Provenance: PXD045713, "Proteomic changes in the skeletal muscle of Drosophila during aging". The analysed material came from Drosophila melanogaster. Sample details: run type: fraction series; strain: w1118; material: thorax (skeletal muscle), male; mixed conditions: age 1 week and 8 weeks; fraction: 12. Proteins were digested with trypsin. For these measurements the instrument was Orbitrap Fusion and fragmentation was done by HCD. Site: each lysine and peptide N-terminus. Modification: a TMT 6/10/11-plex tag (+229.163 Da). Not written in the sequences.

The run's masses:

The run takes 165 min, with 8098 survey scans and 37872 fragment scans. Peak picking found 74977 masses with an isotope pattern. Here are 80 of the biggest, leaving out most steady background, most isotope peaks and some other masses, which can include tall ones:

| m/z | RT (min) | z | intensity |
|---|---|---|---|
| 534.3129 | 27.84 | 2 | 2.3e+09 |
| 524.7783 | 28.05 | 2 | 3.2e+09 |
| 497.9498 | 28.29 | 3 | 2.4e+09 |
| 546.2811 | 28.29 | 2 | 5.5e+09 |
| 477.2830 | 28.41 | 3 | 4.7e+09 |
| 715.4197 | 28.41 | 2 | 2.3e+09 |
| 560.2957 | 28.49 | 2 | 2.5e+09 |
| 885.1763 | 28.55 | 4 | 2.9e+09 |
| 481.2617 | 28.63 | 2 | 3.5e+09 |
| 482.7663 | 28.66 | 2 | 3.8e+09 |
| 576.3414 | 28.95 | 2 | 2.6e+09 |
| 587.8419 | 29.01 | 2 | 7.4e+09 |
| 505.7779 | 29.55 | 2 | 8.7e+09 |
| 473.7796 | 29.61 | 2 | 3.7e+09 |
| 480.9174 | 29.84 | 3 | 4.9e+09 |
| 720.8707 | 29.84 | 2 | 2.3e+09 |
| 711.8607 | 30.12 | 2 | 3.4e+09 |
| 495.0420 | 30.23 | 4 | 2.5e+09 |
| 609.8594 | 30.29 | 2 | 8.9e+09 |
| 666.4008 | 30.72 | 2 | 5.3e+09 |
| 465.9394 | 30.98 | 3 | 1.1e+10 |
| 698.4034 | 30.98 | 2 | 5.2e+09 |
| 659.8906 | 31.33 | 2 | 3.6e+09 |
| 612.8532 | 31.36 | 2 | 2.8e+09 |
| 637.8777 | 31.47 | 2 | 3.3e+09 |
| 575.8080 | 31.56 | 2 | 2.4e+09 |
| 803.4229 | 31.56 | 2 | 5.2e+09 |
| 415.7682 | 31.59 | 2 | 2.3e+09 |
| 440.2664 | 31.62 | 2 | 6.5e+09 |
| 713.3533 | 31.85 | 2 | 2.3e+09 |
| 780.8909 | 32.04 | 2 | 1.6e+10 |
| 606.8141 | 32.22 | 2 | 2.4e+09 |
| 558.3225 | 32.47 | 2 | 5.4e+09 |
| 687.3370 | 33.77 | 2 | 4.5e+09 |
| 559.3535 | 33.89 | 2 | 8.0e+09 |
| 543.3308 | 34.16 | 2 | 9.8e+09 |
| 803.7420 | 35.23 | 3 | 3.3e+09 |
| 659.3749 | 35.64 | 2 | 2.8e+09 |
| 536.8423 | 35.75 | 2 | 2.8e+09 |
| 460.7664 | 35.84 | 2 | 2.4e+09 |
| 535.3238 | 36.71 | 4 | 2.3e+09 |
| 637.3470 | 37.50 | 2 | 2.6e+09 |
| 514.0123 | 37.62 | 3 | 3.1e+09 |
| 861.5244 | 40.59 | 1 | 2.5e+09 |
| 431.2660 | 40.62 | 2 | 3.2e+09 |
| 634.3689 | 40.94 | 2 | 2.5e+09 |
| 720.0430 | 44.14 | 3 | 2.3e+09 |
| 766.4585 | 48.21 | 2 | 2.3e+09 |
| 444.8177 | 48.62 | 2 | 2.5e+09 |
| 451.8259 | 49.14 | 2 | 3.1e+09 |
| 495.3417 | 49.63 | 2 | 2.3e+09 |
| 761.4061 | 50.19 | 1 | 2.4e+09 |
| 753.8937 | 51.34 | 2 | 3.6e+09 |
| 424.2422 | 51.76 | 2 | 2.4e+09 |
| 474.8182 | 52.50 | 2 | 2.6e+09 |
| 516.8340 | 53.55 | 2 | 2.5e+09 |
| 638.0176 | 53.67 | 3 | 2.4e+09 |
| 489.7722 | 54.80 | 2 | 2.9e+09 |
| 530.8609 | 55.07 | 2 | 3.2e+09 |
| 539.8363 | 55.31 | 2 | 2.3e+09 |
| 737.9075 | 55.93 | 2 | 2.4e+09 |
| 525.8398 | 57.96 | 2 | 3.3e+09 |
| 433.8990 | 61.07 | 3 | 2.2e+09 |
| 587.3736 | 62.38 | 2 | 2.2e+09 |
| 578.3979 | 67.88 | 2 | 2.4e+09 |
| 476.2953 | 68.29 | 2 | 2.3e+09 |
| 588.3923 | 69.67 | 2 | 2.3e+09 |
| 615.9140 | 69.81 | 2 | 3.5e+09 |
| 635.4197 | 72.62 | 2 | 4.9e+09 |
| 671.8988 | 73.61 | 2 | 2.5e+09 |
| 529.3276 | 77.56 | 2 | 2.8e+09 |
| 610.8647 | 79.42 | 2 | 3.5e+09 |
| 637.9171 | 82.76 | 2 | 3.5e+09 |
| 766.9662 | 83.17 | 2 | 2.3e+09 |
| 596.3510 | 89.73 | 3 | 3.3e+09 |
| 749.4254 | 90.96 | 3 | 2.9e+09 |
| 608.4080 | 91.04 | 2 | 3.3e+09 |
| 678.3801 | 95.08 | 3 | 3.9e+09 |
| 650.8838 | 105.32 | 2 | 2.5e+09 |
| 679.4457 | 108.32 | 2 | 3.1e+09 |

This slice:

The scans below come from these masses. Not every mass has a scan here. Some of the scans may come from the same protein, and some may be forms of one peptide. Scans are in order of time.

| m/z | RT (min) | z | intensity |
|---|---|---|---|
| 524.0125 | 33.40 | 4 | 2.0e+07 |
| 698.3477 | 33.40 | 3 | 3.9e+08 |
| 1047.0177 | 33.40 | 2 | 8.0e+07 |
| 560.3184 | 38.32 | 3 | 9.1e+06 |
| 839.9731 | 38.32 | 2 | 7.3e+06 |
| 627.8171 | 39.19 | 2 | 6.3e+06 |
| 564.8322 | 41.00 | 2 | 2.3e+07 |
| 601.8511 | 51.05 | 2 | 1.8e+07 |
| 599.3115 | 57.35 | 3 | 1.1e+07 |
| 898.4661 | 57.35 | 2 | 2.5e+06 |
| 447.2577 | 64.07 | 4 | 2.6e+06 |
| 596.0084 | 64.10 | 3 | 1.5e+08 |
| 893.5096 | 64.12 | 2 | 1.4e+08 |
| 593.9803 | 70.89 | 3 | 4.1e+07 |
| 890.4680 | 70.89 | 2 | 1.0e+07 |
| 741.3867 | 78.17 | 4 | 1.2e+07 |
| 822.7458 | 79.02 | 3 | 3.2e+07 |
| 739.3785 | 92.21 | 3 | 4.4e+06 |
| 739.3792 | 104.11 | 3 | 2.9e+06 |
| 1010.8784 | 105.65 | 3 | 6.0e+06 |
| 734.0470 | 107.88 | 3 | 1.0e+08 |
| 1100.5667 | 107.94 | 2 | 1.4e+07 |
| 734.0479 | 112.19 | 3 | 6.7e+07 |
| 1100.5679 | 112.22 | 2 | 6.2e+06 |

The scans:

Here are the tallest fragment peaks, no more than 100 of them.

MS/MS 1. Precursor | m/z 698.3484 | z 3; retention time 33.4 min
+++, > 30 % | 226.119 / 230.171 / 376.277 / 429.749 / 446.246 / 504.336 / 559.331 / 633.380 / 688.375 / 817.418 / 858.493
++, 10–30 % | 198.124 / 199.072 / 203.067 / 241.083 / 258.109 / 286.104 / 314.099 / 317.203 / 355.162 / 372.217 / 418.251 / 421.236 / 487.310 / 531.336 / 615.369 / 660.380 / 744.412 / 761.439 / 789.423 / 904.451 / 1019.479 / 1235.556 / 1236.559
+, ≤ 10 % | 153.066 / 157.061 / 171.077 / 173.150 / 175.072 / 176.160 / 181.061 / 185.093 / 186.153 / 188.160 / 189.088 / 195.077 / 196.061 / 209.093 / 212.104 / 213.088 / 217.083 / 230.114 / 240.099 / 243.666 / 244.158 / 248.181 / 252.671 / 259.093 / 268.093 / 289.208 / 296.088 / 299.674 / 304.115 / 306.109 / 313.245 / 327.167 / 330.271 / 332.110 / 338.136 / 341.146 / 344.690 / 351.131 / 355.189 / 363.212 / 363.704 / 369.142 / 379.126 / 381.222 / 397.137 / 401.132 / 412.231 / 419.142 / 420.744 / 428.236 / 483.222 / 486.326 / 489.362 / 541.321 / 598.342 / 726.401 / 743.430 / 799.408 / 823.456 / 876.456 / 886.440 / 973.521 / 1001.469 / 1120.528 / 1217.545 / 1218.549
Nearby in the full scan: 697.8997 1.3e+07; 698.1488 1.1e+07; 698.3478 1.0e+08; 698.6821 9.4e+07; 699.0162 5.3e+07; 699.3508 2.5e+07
Peak assignments:
  376.277 y1 +K
  504.336 y2 +Q
  252.671 y2(2+)
  633.380 y3 +E
  761.439 y4 +Q
  381.222 y4(2+)
  858.493 y5 +P
  429.749 y5(2+)
  973.521 y6 +D
  317.203 b1 +S
  446.246 b2 +E
  559.331 b3 +L
  688.375 b4 +E
  817.418 b5 +E
  904.451 b6 +S
  1019.479 b7 +D
  1120.528 b8 +T
  1235.556 b9 +D
  486.326 y2-18
  487.310 y2-17
  244.158 y2-17(2+)
  615.369 y3-18
  743.430 y4-18
  744.412 y4-17
  372.217 y4-18(2+)
  420.744 y5-18(2+)
  421.236 y5-17(2+)
  428.236 b2-18
  541.321 b3-18
  799.408 b5-18
  886.440 b6-18
  1001.469 b7-18
  1217.545 b9-18
  289.208 a1
  418.251 a2
  531.336 a3
  660.380 a4
  789.423 a5
  876.456 a6
  175.072 int SD-28
  185.093 int DP-28
  189.088 int ES-28
  198.124 int PQ-28
  199.072 int ES-18
  203.067 int SD
  213.088 int DP
  217.083 int ES
  226.119 int PQ
  230.114 int QE-28
  240.099 int QE-18
  241.083 int EE-18
  258.109 int QE
  259.093 int EE
  286.104 int SDT-18
  304.115 int SDT
  314.099 int ESD-18
  332.110 int ESD
  341.146 int DPQ
  355.162 int PQE
  419.142 int SDTD
  483.222 int PQEQ
  230.171 intact tag
  1218.549 b9-18 isotope
  1236.559 b9 isotope
Putative peptide: SELEESDTDPQEQK
How sure: 99%

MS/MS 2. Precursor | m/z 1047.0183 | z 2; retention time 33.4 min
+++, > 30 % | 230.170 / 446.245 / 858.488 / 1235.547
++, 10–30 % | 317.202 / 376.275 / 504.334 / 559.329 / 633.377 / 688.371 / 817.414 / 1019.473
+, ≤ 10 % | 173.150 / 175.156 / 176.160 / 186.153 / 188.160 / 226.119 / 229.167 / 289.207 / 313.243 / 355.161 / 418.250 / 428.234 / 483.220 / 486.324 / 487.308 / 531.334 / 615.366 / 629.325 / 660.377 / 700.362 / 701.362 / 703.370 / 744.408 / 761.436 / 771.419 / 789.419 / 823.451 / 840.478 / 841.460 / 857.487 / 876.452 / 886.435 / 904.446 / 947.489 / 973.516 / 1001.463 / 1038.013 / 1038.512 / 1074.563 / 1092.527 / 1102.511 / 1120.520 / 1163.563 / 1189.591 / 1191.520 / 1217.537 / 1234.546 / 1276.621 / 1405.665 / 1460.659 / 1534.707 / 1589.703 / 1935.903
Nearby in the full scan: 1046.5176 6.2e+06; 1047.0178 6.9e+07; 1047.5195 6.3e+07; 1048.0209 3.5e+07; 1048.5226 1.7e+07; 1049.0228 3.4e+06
The same neutral mass as scan 1, at another charge and at about the same time. Recurring here: that scan's b8, b9, y1, y2, y3, y4, y5 and y6.
Peak assignments:
  376.275 y1 +K
  504.334 y2 +Q
  633.377 y3 +E
  761.436 y4 +Q
  858.488 y5 +P
  973.516 y6 +D
  1074.563 y7 +T
  1189.591 y8 +D
  1276.621 y9 +S
  1405.665 y10 +E
  1534.707 y11 +E
  317.202 b1 +S
  446.245 b2 +E
  559.329 b3 +L
  688.371 b4 +E
  817.414 b5 +E
  904.446 b6 +S
  1019.473 b7 +D
  1120.520 b8 +T
  1235.547 b9 +D
  1460.659 b11 +PQ
  1589.703 b12 +E
  486.324 y2-18
  487.308 y2-17
  615.366 y3-18
  744.408 y4-17
  840.478 y5-18
  841.460 y5-17
  428.234 b2-18
  886.435 b6-18
  1001.463 b7-18
  1102.511 b8-18
  1217.537 b9-18
  289.207 a1
  418.250 a2
  531.334 a3
  660.377 a4
  789.419 a5
  876.452 a6
  1092.527 a8
  1038.013 parent-18(2+)
  1038.512 parent-17(2+)
  226.119 int PQ
  355.161 int PQE
  483.220 int PQEQ
  230.170 intact tag
Putative peptide: SELEESDTDPQEQK
How sure: 99%

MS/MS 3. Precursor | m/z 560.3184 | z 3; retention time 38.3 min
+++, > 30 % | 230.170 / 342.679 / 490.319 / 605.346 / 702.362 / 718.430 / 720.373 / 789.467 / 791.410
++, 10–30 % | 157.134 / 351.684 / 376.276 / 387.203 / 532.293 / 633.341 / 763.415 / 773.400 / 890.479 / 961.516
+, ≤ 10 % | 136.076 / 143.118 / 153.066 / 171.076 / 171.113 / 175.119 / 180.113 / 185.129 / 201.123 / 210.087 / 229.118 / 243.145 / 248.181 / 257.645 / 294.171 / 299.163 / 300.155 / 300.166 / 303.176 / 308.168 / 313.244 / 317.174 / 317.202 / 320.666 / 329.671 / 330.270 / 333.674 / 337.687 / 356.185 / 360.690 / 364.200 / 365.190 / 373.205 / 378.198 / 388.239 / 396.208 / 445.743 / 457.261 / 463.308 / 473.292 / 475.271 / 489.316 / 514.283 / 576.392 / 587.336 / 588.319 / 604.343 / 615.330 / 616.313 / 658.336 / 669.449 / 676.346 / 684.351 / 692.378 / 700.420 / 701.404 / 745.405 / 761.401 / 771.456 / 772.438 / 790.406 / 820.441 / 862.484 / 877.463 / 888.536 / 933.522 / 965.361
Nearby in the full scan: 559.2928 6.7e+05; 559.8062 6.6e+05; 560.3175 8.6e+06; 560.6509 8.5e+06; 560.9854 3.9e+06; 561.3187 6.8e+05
Peak assignments:
  376.276 y1 +K
  490.319 y2 +N
  605.346 y3 +D
  303.176 y3(2+)
  718.430 y4 +I
  789.467 y5 +A
  888.536 y6 +V
  317.202 b1 +S
  388.239 b2 +A
  475.271 b3 +S
  532.293 b4 +G
  633.341 b5 +T
  720.373 b6 +S
  791.410 b7 +A
  890.479 b8 +V
  961.516 b9 +A
  473.292 y2-17
  587.336 y3-18
  588.319 y3-17
  294.171 y3-18(2+)
  700.420 y4-18
  701.404 y4-17
  771.456 y5-18
  772.438 y5-17
  457.261 b3-18
  514.283 b4-18
  615.330 b5-18
  702.362 b6-18
  773.400 b7-18
  692.378 a6
  763.415 a7
  862.484 a8
  933.522 a9
  143.118 int AV-28
  157.134 int AI-28
  171.113 int AV
  185.129 int AI
  201.123 int ID-28
  229.118 int ID
  300.155 int AID
  230.170 intact tag
Putative peptide: SASGTSAVAIDNK
How sure: 99%

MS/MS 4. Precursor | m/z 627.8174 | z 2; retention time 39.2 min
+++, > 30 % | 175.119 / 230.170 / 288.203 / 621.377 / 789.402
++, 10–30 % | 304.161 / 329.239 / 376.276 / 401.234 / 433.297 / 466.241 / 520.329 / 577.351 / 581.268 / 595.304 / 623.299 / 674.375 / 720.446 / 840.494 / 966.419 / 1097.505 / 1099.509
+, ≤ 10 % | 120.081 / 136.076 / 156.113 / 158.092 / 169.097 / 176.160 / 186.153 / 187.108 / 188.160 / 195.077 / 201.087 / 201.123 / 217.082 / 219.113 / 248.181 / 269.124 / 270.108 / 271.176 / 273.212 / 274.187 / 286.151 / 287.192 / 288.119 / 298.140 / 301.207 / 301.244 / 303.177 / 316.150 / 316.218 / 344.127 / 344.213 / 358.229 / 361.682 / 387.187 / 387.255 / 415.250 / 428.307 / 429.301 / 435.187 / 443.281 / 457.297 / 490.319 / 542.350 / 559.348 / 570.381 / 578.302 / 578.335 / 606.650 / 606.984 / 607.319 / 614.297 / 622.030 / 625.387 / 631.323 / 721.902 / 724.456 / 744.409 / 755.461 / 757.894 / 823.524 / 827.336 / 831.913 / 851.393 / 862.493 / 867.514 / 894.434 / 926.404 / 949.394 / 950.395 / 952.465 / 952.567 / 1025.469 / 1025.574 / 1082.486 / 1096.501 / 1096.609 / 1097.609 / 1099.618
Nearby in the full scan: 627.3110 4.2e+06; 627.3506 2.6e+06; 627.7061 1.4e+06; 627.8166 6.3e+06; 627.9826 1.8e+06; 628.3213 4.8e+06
Peak assignments:
  175.119 y1 +R
  303.177 y2 +Q
  466.241 y3 +Y
  581.268 y4 +D
  827.336 y6 +MD
  926.404 y7 +V
  329.239 b1 +V
  428.307 b2 +V
  559.348 b3 +M
  674.375 b4 +D
  789.402 b5 +D
  952.465 b6 +Y
  158.092 y1-17
  286.151 y2-17
  301.244 a1
  136.076 immonium Y
  230.170 intact tag
Putative peptide: VVMDDYQR
How sure: 90%

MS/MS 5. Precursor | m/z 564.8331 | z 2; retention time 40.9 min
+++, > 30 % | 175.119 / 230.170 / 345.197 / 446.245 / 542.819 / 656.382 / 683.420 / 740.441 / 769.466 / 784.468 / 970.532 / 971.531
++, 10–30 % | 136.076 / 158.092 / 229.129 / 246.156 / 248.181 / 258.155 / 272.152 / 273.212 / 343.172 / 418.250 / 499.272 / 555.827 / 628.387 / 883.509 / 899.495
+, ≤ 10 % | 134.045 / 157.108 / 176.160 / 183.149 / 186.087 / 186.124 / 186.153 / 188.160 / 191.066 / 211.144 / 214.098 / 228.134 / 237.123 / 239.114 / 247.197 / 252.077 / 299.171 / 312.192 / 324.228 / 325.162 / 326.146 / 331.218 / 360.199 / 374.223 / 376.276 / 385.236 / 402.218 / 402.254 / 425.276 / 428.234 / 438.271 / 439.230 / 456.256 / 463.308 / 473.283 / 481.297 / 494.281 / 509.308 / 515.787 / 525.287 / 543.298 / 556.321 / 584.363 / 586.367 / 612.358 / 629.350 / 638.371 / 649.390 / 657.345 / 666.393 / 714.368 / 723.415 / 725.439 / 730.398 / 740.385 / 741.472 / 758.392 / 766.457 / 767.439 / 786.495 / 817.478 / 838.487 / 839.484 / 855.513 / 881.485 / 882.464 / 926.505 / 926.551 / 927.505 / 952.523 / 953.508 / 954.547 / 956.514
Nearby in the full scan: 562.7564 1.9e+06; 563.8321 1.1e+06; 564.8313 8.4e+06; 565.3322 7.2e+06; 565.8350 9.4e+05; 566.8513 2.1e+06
Peak assignments:
  175.119 y1 +R
  246.156 y2 +A
  360.199 y3 +N
  473.283 y4 +L
  586.367 y5 +I
  683.420 y6 +P
  784.468 y7 +T
  345.197 b1 +D
  446.245 b2 +T
  543.298 b3 +P
  656.382 b4 +I
  769.466 b5 +L
  883.509 b6 +N
  954.547 b7 +A
  157.108 y1-18
  158.092 y1-17
  229.129 y2-17
  343.172 y3-17
  456.256 y4-17
  666.393 y6-17
  766.457 y7-18
  767.439 y7-17
  428.234 b2-18
  525.287 b3-18
  638.371 b4-18
  418.250 a2
  628.387 a4
  741.472 a5
  855.513 a6
  926.551 a7
  555.827 parent-18(2+)
  556.321 parent-17(2+)
  183.149 int PI-28
  186.087 int NA
  211.144 int PI
  228.134 int LN
  299.171 int LNA
  312.192 int TPI
  324.228 int PIL
  425.276 int TPIL
  438.271 int PILN
  509.308 int PILNA
  230.170 intact tag
Putative peptide: DTPILNAR
How sure: 99%

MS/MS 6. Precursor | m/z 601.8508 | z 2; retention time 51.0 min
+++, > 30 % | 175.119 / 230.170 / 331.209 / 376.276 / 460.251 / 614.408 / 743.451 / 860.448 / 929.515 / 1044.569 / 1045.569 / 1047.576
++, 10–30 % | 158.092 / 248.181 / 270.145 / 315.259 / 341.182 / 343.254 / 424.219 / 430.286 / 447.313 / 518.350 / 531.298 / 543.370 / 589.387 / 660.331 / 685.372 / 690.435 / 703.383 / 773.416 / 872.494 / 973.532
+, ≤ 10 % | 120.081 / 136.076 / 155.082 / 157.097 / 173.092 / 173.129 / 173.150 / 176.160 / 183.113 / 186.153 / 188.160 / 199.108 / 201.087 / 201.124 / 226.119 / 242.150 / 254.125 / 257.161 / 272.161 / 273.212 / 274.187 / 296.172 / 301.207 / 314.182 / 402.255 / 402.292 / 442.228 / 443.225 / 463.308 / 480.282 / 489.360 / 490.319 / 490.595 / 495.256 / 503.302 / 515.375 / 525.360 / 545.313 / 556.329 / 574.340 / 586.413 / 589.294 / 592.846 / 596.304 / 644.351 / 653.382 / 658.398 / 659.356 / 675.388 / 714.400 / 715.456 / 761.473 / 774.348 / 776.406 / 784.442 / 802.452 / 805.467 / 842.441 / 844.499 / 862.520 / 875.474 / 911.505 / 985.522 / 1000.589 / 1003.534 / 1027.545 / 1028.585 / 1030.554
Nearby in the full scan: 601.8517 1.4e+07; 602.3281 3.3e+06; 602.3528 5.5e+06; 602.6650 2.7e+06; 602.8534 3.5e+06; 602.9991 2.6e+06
Peak assignments:
  175.119 y1 +R
  274.187 y2 +V
  331.209 y3 +G
  460.251 y4 +E
  589.294 y5 +E
  660.331 y6 +A
  773.416 y7 +L
  860.448 y8 +S
  343.254 b1 +I
  430.286 b2 +S
  543.370 b3 +L
  614.408 b4 +A
  743.451 b5 +E
  872.494 b6 +E
  929.515 b7 +G
  1028.585 b8 +V
  158.092 y1-17
  257.161 y2-17
  314.182 y3-17
  443.225 y4-17
  842.441 y8-18
  525.360 b3-18
  911.505 b7-18
  315.259 a1
  402.292 a2
  515.375 a3
  586.413 a4
  715.456 a5
  844.499 a6
  1000.589 a8
  592.846 parent-18(2+)
  157.097 int GV
  173.092 int AE-28
  173.129 int SL-28
  183.113 int SL-18
  201.087 int AE
  201.124 int SL
  272.161 int SLA
  230.170 intact tag
Putative peptide: ISLAEEGVR
How sure: 99%

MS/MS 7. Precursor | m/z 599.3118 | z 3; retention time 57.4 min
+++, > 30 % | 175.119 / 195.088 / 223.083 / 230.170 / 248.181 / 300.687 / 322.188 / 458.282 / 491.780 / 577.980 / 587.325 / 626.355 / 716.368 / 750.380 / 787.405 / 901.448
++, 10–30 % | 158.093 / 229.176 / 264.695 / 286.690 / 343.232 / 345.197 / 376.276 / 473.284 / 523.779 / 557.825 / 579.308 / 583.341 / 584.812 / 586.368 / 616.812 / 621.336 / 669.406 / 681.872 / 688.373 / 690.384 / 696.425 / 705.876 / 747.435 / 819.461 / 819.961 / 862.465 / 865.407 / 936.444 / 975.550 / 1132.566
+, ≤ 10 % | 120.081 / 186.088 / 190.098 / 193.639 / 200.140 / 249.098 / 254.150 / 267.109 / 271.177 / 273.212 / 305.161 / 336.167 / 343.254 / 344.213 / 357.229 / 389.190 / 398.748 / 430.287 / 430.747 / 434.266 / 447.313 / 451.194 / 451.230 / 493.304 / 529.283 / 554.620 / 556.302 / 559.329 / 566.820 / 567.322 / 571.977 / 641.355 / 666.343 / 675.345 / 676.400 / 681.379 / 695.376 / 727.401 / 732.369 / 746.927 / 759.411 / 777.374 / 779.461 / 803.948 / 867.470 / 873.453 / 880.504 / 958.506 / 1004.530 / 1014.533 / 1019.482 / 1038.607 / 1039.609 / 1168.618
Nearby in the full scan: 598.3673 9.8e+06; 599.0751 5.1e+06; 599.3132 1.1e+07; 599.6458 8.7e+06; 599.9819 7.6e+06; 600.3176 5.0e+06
Peak assignments:
  175.119 y1 +R
  322.188 y2 +F
  451.230 y3 +E
  621.336 y5 +GI
  750.380 y6 +E
  865.407 y7 +D
  936.444 y8 +A
  193.639 b1(2+) +R
  300.687 b3(2+) +VD
  357.229 b4(2+) +L
  430.747 b5(2+) +M(ox)
  523.779 b7(2+) +AD
  616.812 b9(2+) +EG
  158.093 y1-17
  305.161 y2-17
  732.369 y6-18
  1019.482 y9-64
  1132.566 y10-64
  583.341 b3-17
  696.425 b4-17
  1168.618 b9-64
  577.980 parent-64(3+)
  120.081 immonium F
  230.170 intact tag
Putative peptide: RVDLM(ox)ADEGIEFR
How sure: 99%

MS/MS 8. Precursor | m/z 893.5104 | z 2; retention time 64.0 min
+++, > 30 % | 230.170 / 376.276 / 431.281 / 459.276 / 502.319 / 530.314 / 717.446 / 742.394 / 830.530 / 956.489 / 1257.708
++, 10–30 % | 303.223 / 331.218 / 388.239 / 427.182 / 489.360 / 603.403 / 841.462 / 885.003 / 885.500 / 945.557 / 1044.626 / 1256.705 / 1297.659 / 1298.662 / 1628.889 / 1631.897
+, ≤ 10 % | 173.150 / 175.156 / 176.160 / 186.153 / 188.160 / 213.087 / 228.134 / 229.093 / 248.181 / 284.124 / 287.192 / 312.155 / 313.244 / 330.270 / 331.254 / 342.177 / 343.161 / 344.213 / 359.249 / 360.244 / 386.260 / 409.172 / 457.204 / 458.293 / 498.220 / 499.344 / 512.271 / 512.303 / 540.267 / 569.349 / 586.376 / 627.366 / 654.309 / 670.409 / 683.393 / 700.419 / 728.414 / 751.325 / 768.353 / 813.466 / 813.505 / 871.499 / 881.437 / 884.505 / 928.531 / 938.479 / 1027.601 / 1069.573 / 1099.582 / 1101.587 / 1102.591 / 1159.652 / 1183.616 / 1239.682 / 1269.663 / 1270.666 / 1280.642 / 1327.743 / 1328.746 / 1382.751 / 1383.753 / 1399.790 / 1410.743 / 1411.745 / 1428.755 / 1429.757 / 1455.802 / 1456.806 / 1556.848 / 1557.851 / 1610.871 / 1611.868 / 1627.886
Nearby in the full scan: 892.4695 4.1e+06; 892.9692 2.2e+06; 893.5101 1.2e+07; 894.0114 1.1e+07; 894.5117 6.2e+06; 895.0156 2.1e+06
Peak assignments:
  376.276 y1 +K
  489.360 y2 +I
  603.403 y3 +N
  717.446 y4 +N
  830.530 y5 +I
  945.557 y6 +D
  1044.626 y7 +V
  1159.652 y8 +D
  1256.705 y9 +P
  1327.743 y10 +A
  1455.802 y12 +GA
  331.218 b1 +T
  388.239 b2 +G
  459.276 b3 +A
  530.314 b4 +A
  627.366 b5 +P
  742.394 b6 +D
  841.462 b7 +V
  956.489 b8 +D
  1069.573 b9 +I
  1183.616 b10 +N
  1297.659 b11 +N
  1410.743 b12 +I
  359.249 y1-17
  586.376 y3-17
  700.419 y4-17
  813.505 y5-17
  928.531 y6-17
  1027.601 y7-17
  1239.682 y9-17
  512.303 b4-18
  938.479 b8-18
  1280.642 b11-17
  303.223 a1
  360.244 a2
  431.281 a3
  502.319 a4
  813.466 a7
  1269.663 a11
  1382.751 a12
  884.505 parent-18(2+)
  885.003 parent-17(2+)
  213.087 int PD
  228.134 int IN
  229.093 int NN
  284.124 int APD
  312.155 int PDV
  342.177 int INN
  343.161 int DIN
  427.182 int PDVD
  457.204 int DINN
  540.267 int PDVDI
  654.309 int PDVDIN
  230.170 intact tag
  885.500 parent-17(2+) isotope
  1257.708 y9 isotope
  1270.666 a11 isotope
  1298.662 b11 isotope
  1328.746 y10 isotope
  1383.753 a12 isotope
  1456.806 y12 isotope
Putative peptide: TGAAPDVDINNIK
How sure: 99%

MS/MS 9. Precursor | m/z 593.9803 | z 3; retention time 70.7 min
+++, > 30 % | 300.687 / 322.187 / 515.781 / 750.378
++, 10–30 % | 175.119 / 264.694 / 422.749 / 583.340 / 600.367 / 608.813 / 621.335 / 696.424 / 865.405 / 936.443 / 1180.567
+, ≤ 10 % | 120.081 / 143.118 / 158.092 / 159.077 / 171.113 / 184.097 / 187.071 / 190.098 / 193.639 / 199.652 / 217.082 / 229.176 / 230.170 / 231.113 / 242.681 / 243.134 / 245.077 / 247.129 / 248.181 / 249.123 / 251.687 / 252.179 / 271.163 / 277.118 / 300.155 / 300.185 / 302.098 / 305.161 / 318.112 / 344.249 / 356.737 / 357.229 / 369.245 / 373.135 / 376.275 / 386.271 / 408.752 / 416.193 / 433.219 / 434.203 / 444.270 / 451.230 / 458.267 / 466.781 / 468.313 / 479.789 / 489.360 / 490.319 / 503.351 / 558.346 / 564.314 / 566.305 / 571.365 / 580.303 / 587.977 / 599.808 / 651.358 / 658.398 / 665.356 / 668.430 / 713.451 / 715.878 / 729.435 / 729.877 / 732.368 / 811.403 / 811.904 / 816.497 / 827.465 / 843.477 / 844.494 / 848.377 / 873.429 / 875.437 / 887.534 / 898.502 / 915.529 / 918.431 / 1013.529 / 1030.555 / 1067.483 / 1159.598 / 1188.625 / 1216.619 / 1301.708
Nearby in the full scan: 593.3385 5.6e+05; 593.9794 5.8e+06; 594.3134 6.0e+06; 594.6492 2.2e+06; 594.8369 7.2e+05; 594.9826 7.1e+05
Against scan 7, the neutral mass is about 15.99 Da lighter. The peaks in common include that scan's b4(2+), y1, y2, y3, y5, y6, y7 and y8. Moved by the same mass, divided by the ion's charge: scan 7's b5(2+) to 422.749, b7(2+) to 515.781, b9(2+) to 608.813.
Peak assignments:
  175.119 y1 +R
  322.187 y2 +F
  451.230 y3 +E
  564.314 y4 +I
  621.335 y5 +G
  750.378 y6 +E
  865.405 y7 +D
  936.443 y8 +A
  1067.483 y9 +M
  1180.567 y10 +L
  386.271 b1 +R
  193.639 b1(2+)
  600.367 b3 +VD
  300.687 b3(2+)
  713.451 b4 +L
  357.229 b4(2+)
  844.494 b5 +M
  422.749 b5(2+)
  915.529 b6 +A
  458.267 b6(2+)
  1030.555 b7 +D
  515.781 b7(2+)
  1159.598 b8 +E
  580.303 b8(2+)
  1216.619 b9 +G
  608.813 b9(2+)
  665.356 b10(2+) +I
  729.877 b11(2+) +E
  158.092 y1-17
  305.161 y2-17
  433.219 y3-18
  434.203 y3-17
  732.368 y6-18
  848.377 y7-17
  918.431 y8-18
  468.313 b2-17
  583.340 b3-17
  696.424 b4-17
  827.465 b5-17
  898.502 b6-17
  1013.529 b7-17
  599.808 b9-18(2+)
  816.497 a5
  887.534 a6
  1188.625 a9
  587.977 parent-18(3+)
  143.118 int GI-28
  159.077 int AD-28
  171.113 int GI
  187.071 int AD
  217.082 int DE-28
  243.134 int IE
  245.077 int DE
  249.123 int EF-28
  277.118 int EF
  300.155 int EGI
  302.098 int DEG
  318.112 int MAD
  373.135 int ADEG
  120.081 immonium F
  230.170 intact tag
Putative peptide: RVDLMADEGIEFR
How sure: 99%

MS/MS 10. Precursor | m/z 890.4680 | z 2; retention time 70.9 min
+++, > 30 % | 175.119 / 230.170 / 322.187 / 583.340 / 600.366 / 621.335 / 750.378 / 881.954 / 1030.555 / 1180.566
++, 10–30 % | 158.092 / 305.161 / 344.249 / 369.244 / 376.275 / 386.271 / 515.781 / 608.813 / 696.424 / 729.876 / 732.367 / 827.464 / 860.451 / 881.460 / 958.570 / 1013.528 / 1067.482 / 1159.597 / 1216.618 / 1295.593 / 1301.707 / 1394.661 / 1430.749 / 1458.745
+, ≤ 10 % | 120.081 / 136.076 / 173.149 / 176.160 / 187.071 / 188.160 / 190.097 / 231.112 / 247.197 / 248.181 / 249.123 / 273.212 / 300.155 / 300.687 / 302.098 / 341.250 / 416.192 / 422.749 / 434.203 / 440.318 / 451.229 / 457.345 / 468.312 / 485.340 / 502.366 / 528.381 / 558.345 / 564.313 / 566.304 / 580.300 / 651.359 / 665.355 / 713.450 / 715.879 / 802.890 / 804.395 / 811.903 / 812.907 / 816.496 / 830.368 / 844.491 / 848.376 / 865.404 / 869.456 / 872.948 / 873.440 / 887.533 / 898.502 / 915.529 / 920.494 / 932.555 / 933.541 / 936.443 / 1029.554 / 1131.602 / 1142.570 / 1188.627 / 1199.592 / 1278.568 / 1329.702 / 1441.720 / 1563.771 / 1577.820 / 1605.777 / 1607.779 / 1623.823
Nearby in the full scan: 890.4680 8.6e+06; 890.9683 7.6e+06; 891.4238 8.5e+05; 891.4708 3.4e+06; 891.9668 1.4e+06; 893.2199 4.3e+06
Same neutral mass as scan 9, in a different charge state and at about the same time. The peaks in common include scan 9's y3, y4, y5, y6, y7, y8, y9 and y10.
Peak assignments:
  175.119 y1 +R
  322.187 y2 +F
  451.229 y3 +E
  564.313 y4 +I
  621.335 y5 +G
  750.378 y6 +E
  865.404 y7 +D
  936.443 y8 +A
  1067.482 y9 +M
  1180.566 y10 +L
  1295.593 y11 +D
  1394.661 y12 +V
  386.271 b1 +R
  485.340 b2 +V
  600.366 b3 +D
  713.450 b4 +L
  844.491 b5 +M
  915.529 b6 +A
  1030.555 b7 +D
  515.781 b7(2+)
  1159.597 b8 +E
  580.300 b8(2+)
  1216.618 b9 +G
  608.813 b9(2+)
  1329.702 b10 +I
  665.355 b10(2+)
  1458.745 b11 +E
  729.876 b11(2+)
  158.092 y1-17
  305.161 y2-17
  434.203 y3-17
  732.367 y6-18
  848.376 y7-17
  1278.568 y11-17
  468.312 b2-17
  583.340 b3-17
  696.424 b4-17
  827.464 b5-17
  898.502 b6-17
  1013.528 b7-17
  1142.570 b8-17
  1199.592 b9-17
  1441.720 b11-17
  457.345 a2
  816.496 a5
  887.533 a6
  1131.602 a8
  1188.627 a9
  1301.707 a10
  1430.749 a11
  881.460 parent-18(2+)
  881.954 parent-17(2+)
  187.071 int AD
  300.155 int EGI
  302.098 int DEG
  120.081 immonium F
  230.170 intact tag
Putative peptide: RVDLMADEGIEFR
How sure: 99%

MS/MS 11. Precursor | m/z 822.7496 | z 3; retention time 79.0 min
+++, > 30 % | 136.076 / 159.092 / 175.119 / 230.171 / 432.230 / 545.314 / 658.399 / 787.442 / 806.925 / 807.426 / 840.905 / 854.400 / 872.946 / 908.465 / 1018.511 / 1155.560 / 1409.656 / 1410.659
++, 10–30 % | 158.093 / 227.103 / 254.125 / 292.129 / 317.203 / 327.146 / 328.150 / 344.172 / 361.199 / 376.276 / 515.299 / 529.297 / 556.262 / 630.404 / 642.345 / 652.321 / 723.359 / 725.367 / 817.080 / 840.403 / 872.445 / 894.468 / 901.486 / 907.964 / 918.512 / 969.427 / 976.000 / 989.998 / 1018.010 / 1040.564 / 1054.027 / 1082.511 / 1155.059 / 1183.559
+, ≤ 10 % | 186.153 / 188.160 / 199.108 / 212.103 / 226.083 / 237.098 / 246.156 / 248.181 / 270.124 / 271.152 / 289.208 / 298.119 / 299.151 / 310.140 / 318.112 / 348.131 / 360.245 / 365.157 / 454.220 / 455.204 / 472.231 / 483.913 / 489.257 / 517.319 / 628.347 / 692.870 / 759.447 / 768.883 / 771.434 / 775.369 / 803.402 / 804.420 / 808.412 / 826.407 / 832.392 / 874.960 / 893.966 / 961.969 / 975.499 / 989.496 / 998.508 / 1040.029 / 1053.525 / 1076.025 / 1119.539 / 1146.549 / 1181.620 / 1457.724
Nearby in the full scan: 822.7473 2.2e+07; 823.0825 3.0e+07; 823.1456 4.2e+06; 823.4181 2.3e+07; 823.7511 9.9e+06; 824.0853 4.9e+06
Peak assignments:
  175.119 y1 +R
  361.199 y2 +W
  489.257 y3 +Q
  652.321 y4 +Y
  723.359 y5 +A
  854.400 y6 +M
  969.427 y7 +D
  1082.511 y8 +I
  1183.559 y9 +T
  1409.656 y11 +PE
  840.403 y13(2+) +NR
  1018.010 y16(2+) +LIE
  317.203 b1 +S
  432.230 b2 +D
  545.314 b3 +L
  658.399 b4 +I
  787.442 b5 +E
  901.486 b6 +N
  529.297 b7(2+) +R
  642.345 b9(2+) +PE
  692.870 b10(2+) +T
  806.925 b12(2+) +ID
  872.445 b13(2+) +M
  907.964 b14(2+) +A
  989.496 b15(2+) +Y
  1053.525 b16(2+) +Q
  158.093 y1-17
  344.172 y2-17
  472.231 y3-17
  1040.564 b7-17
  289.208 a1
  517.319 a3
  630.404 a4
  759.447 a5
  817.080 parent-17(3+)
  199.108 int PE-28
  227.103 int PE
  271.152 int NR
  292.129 int YQ
  310.140 int PET-18
  318.112 int DMA
  328.150 int PET
  556.262 int PETID
  136.076 immonium Y
  159.092 immonium W
  230.171 intact tag
  807.426 b12(2+) isotope
  840.905 y13(2+) isotope
  872.946 b13(2+) isotope
  908.465 b14(2+) isotope
  989.998 b15(2+) isotope
  1054.027 b16(2+) isotope
  1410.659 y11 isotope
Putative peptide: SDLIENRPETIDMAYQWR
How sure: 99%

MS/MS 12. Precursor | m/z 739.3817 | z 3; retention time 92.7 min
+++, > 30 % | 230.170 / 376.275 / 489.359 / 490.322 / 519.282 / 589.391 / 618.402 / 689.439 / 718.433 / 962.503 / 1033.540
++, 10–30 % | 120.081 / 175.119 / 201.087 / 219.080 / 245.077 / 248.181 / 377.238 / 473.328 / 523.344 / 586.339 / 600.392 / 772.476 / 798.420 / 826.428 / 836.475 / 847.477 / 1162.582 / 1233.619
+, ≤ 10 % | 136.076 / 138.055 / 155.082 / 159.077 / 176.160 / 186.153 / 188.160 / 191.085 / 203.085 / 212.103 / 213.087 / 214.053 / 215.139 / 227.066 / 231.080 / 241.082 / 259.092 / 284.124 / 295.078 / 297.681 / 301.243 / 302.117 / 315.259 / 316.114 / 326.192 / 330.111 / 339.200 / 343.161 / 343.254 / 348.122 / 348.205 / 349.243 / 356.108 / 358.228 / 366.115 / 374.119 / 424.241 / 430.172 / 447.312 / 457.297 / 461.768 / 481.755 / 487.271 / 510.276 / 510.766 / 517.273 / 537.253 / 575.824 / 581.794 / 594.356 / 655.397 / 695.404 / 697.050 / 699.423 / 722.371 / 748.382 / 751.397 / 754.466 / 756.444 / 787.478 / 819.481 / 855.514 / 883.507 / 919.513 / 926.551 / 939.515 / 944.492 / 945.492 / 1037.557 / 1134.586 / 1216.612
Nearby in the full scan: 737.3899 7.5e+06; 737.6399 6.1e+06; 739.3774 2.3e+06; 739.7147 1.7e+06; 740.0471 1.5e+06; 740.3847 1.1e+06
Peak assignments:
  376.275 y1 +K
  489.359 y2 +L
  618.402 y3 +E
  689.439 y4 +A
  836.475 y5 +M(ox)
  377.238 b1 +F
  490.322 b2 +L
  589.391 b3 +V
  718.433 b4 +E
  847.477 b5 +E
  962.503 b6 +D
  1033.540 b7 +A
  1162.582 b8 +E
  1233.619 b9 +A
  600.392 y3-18
  772.476 y5-64
  919.513 y6-64
  944.492 b6-18
  349.243 a1
  819.481 a5
  1134.586 a8
  191.085 int AM(ox)-28
  201.087 int AE
  219.080 int AM(ox)
  227.066 int ED-18
  241.082 int EE-18
  245.077 int ED
  259.092 int EE
  295.078 int M(ox)M(ox)
  316.114 int EDA
  330.111 int EAM(ox)-18
  348.122 int EAM(ox)
  356.108 int EED-18
  366.115 int AM(ox)M(ox)
  374.119 int EED
  120.081 immonium F
  230.170 intact tag
Putative peptide: FLVEEDAEAM(ox)M(ox)AELK
How sure: 99%

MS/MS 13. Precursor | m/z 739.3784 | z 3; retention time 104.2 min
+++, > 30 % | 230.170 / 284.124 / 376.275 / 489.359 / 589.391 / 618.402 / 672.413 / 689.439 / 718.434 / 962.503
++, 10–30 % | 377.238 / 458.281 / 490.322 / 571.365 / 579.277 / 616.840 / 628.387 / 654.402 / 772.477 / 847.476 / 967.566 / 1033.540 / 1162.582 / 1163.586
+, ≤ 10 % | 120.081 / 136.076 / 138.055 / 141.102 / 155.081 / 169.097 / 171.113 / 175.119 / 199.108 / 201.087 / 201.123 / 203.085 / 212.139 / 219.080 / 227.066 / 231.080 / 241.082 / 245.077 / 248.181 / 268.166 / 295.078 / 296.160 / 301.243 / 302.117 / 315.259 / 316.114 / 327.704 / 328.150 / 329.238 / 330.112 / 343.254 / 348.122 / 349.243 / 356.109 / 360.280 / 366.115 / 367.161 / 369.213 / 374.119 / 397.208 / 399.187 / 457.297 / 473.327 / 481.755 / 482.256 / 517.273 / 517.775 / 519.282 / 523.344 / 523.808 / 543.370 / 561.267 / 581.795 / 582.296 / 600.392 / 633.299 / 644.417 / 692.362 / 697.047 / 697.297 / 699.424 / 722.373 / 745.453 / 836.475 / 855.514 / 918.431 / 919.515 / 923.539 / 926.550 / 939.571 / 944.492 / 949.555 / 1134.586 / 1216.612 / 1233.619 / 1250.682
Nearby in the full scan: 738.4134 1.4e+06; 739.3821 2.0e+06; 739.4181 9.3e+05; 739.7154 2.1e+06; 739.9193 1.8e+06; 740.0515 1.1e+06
The same precursor as scan 12, but 12 min later. Shared peaks include scan 12's b7, b8, b9, y1, y2, y3, y4 and y5.
Peak assignments:
  376.275 y1 +K
  489.359 y2 +L
  618.402 y3 +E
  689.439 y4 +A
  836.475 y5 +M(ox)
  377.238 b1 +F
  490.322 b2 +L
  589.391 b3 +V
  718.434 b4 +E
  847.476 b5 +E
  962.503 b6 +D
  1033.540 b7 +A
  1162.582 b8 +E
  1233.619 b9 +A
  600.392 y3-18
  672.413 y4-17
  772.477 y5-64
  919.515 y6-64
  944.492 b6-18
  349.243 a1
  1134.586 a8
  201.087 int AE
  219.080 int AM(ox)
  227.066 int ED-18
  245.077 int ED
  295.078 int M(ox)M(ox)
  316.114 int EDA
  330.112 int EAM(ox)-18
  348.122 int EAM(ox)
  356.109 int EED-18
  366.115 int AM(ox)M(ox)
  374.119 int EED
  120.081 immonium F
  230.170 intact tag
  1163.586 b8 isotope
Putative peptide: FLVEEDAEAM(ox)M(ox)AELK
How sure: 99%

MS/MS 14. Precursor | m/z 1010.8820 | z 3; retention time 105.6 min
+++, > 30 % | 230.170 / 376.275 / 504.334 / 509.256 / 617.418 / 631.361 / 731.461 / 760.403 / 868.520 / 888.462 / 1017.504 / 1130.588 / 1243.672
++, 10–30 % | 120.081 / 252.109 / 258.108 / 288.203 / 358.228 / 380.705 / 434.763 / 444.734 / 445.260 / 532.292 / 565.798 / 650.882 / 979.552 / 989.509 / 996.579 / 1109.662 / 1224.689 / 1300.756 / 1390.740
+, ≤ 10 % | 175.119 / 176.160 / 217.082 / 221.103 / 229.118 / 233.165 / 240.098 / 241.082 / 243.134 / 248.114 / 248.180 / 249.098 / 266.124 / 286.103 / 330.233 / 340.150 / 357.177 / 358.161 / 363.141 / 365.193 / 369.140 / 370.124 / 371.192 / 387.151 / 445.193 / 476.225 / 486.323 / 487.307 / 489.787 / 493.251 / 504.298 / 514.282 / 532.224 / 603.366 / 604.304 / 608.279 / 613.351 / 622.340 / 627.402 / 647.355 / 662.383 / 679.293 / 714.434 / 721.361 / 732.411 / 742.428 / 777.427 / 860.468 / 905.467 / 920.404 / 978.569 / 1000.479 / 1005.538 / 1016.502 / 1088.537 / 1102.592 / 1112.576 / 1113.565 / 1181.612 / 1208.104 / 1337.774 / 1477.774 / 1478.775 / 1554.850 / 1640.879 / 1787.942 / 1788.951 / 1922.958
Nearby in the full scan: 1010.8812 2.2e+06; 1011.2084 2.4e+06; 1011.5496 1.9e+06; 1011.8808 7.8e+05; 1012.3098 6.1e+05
Peak assignments:
  376.275 y1 +K
  504.334 y2 +Q
  617.418 y3 +I
  731.461 y4 +N
  868.520 y5 +H
  434.763 y5(2+)
  996.579 y6 +Q
  1109.662 y7 +I
  1224.689 y8 +D
  1337.774 y9 +L
  777.427 y11(2+) +SE
  1640.879 y12 +S
  1787.942 y13 +F
  358.228 b1 +Q
  445.260 b2 +S
  532.292 b3 +S
  631.361 b4 +V
  760.403 b5 +E
  888.462 b6 +Q
  1017.504 b7 +E
  1130.588 b8 +L
  1243.672 b9 +L
  1390.740 b10 +F
  1477.774 b11 +S
  486.323 y2-18
  487.307 y2-17
  714.434 y4-17
  979.552 y6-17
  514.282 b3-18
  613.351 b4-18
  1000.479 b7-17
  1112.576 b8-18
  1113.565 b8-17
  330.233 a1
  504.298 a3
  603.366 a4
  732.411 a5
  860.468 a6
  989.509 a7
  1102.592 a8
  217.082 int SE
  229.118 int VE
  240.098 int EQ-18
  243.134 int EL
  252.109 int HN
  258.108 int EQ
  266.124 int QH
  340.150 int ELD-18
  357.177 int VEQ
  358.161 int ELD
  365.193 int HNI
  369.140 int EQE-18
  371.192 int QEL
  387.151 int EQE
  445.193 int SELD
  493.251 int IQHN
  120.081 immonium F
  230.170 intact tag
  1478.775 b11 isotope
  1788.951 y13 isotope
Putative peptide: QSSVEQELLFSSELDIQHNIQK
How sure: 90%

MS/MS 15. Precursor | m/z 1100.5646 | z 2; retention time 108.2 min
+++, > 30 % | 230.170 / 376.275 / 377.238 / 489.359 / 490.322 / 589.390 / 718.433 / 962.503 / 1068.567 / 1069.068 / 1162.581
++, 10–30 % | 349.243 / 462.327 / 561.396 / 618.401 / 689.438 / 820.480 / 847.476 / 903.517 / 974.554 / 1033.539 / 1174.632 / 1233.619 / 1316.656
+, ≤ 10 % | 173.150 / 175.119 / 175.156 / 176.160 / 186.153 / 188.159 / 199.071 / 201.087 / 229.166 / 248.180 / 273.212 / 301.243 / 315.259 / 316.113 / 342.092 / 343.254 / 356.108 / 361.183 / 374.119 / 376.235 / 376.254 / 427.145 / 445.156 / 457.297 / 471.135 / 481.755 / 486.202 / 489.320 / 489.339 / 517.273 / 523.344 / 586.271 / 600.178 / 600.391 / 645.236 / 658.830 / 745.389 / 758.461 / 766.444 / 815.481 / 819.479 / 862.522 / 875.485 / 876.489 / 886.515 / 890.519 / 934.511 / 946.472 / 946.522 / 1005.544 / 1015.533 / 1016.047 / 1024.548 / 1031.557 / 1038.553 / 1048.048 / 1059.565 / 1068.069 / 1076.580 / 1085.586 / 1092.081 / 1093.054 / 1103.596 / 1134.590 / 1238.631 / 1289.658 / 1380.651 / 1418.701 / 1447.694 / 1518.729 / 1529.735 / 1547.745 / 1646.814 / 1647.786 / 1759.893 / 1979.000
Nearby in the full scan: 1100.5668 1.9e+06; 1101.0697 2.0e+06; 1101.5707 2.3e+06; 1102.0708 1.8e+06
Relative to scan 13, this peptide measures about 16.00 Da lighter. Shared peaks include scan 13's b6, b7, b8, b9, y1, y2, y3 and y4. Moved by the same mass: that scan's y5 to 820.480.
Peak assignments:
  376.275 y1 +K
  489.359 y2 +L
  618.401 y3 +E
  689.438 y4 +A
  820.480 y5 +M
  1038.553 y7 +AM(ox)
  1238.631 y9 +AE
  377.238 b1 +F
  490.322 b2 +L
  589.390 b3 +V
  718.433 b4 +E
  847.476 b5 +E
  962.503 b6 +D
  1033.539 b7 +A
  1162.581 b8 +E
  1233.619 b9 +A
  1380.651 b10 +M(ox)
  600.391 y3-18
  903.517 y6-64
  974.554 y7-64
  1103.596 y8-64
  1174.632 y9-64
  1289.658 y10-64
  1418.701 y11-64
  1547.745 y12-64
  1646.814 y13-64
  1759.893 y14-64
  1015.533 b7-18
  1316.656 b10-64
  1447.694 b11-64
  1518.729 b12-64
  1647.786 b13-64
  349.243 a1
  462.327 a2
  561.396 a3
  819.479 a5
  934.511 a6
  1005.544 a7
  1134.590 a8
  1068.567 parent-64(2+)
  201.087 int AE
  316.113 int EDA
  356.108 int EED-18
  374.119 int EED
  445.156 int EEDA
  230.170 intact tag
  1069.068 parent-64(2+) isotope
Putative peptide: FLVEEDAEAM(ox)MAELK
How sure: 99%

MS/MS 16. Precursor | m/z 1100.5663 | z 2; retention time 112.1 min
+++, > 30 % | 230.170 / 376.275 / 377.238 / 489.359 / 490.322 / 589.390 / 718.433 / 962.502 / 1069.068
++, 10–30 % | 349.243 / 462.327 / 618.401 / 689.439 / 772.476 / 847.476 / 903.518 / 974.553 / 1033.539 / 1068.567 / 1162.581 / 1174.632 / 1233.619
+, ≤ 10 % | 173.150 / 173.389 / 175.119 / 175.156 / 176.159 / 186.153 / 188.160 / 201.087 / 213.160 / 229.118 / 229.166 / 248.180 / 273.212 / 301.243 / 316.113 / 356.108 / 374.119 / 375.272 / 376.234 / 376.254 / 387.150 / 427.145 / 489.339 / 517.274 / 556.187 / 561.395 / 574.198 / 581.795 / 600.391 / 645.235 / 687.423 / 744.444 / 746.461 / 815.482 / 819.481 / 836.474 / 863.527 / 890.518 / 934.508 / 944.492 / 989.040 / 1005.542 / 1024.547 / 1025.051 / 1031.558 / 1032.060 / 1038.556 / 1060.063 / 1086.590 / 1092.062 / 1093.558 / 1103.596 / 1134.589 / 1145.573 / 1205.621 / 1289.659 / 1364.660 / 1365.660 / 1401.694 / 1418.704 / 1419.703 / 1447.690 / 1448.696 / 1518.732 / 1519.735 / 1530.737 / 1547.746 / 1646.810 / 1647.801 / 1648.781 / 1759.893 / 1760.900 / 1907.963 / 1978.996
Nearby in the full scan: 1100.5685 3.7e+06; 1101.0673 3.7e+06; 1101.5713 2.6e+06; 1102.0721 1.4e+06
Same precursor as scan 15, but 4 min later. A modification may sit on another residue here, which would move the fragments between the two sites. Recurring here: that scan's b7, b8, b9, y1, y2, y3, y4 and y7.
Peak assignments:
  376.275 y1 +K
  489.359 y2 +L
  618.401 y3 +E
  689.439 y4 +A
  836.474 y5 +M(ox)
  1038.556 y7 +AM
  377.238 b1 +F
  490.322 b2 +L
  589.390 b3 +V
  718.433 b4 +E
  847.476 b5 +E
  962.502 b6 +D
  1033.539 b7 +A
  1162.581 b8 +E
  1233.619 b9 +A
  1364.660 b10 +M
  600.391 y3-18
  772.476 y5-64
  903.518 y6-64
  974.553 y7-64
  1103.596 y8-64
  1174.632 y9-64
  1289.659 y10-64
  1418.704 y11-64
  1547.746 y12-64
  1646.810 y13-64
  1759.893 y14-64
  944.492 b6-18
  1447.690 b11-64
  1518.732 b12-64
  349.243 a1
  462.327 a2
  561.395 a3
  819.481 a5
  934.508 a6
  1005.542 a7
  1134.589 a8
  1205.621 a9
  1068.567 parent-64(2+)
  1092.062 parent-17(2+)
  201.087 int AE
  213.160 int LV
  229.118 int VE
  316.113 int EDA
  356.108 int EED-18
  374.119 int EED
  387.150 int DAEA
  230.170 intact tag
  1069.068 parent-64(2+) isotope
  1365.660 b10 isotope
  1419.703 y11-64 isotope
  1448.696 b11-64 isotope
  1519.735 b12-64 isotope
  1647.801 y13-64 isotope
Putative peptide: FLVEEDAEAMM(ox)AELK
How sure: 99%

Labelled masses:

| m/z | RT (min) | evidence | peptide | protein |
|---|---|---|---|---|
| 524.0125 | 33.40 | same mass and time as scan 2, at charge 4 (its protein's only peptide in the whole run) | SELEESDTDPQEQK | Bsg (rests on one peptide) |
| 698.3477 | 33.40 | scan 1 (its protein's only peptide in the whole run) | SELEESDTDPQEQK | Bsg (rests on one peptide) |
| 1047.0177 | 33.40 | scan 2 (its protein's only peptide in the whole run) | SELEESDTDPQEQK | Bsg (rests on one peptide) |
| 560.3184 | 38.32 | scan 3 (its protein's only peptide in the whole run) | SASGTSAVAIDNK | bun (rests on one peptide) |
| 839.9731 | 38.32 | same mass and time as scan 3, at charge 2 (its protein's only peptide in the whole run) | SASGTSAVAIDNK | bun (rests on one peptide) |
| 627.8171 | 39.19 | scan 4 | VVMDDYQR | Mal-A7 |
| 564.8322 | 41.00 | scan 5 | DTPILNAR | Ect3 |
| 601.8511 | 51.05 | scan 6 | ISLAEEGVR | Mpcp1 |
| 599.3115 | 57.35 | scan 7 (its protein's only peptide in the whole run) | RVDLM(ox)ADEGIEFR | Glts (rests on one peptide) |
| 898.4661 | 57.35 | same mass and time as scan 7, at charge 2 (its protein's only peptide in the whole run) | RVDLM(ox)ADEGIEFR | Glts (rests on one peptide) |
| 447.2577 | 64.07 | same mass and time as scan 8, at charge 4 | TGAAPDVDINNIK | Tkt |
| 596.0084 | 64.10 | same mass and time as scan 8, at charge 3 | TGAAPDVDINNIK | Tkt |
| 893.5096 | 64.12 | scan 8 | TGAAPDVDINNIK | Tkt |
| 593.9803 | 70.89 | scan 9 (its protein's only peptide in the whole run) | RVDLMADEGIEFR | Glts (rests on one peptide) |
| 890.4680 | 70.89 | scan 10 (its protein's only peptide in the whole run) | RVDLMADEGIEFR | Glts (rests on one peptide) |
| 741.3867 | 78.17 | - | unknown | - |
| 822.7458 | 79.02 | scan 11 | SDLIENRPETIDMAYQWR | Mal-A7 |
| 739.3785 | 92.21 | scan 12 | FLVEEDAEAM(ox)M(ox)AELK | TpnC41C |
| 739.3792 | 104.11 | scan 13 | FLVEEDAEAM(ox)M(ox)AELK | TpnC41C |
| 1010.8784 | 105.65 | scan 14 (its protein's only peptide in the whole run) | QSSVEQELLFSSELDIQHNIQK | chb (rests on one peptide) |
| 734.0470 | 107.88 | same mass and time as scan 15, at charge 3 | FLVEEDAEAM(ox)MAELK | TpnC41C |
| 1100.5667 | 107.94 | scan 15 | FLVEEDAEAM(ox)MAELK | TpnC41C |
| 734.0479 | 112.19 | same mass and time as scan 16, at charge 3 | FLVEEDAEAMM(ox)AELK | TpnC41C |
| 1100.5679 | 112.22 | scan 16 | FLVEEDAEAMM(ox)AELK | TpnC41C |

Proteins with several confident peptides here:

- Scans 4 and 11: 2 peptides of alpha-glucosidase (Mal-A7, A1Z7F2). These scans cover residues 273-298 of its 599 residues.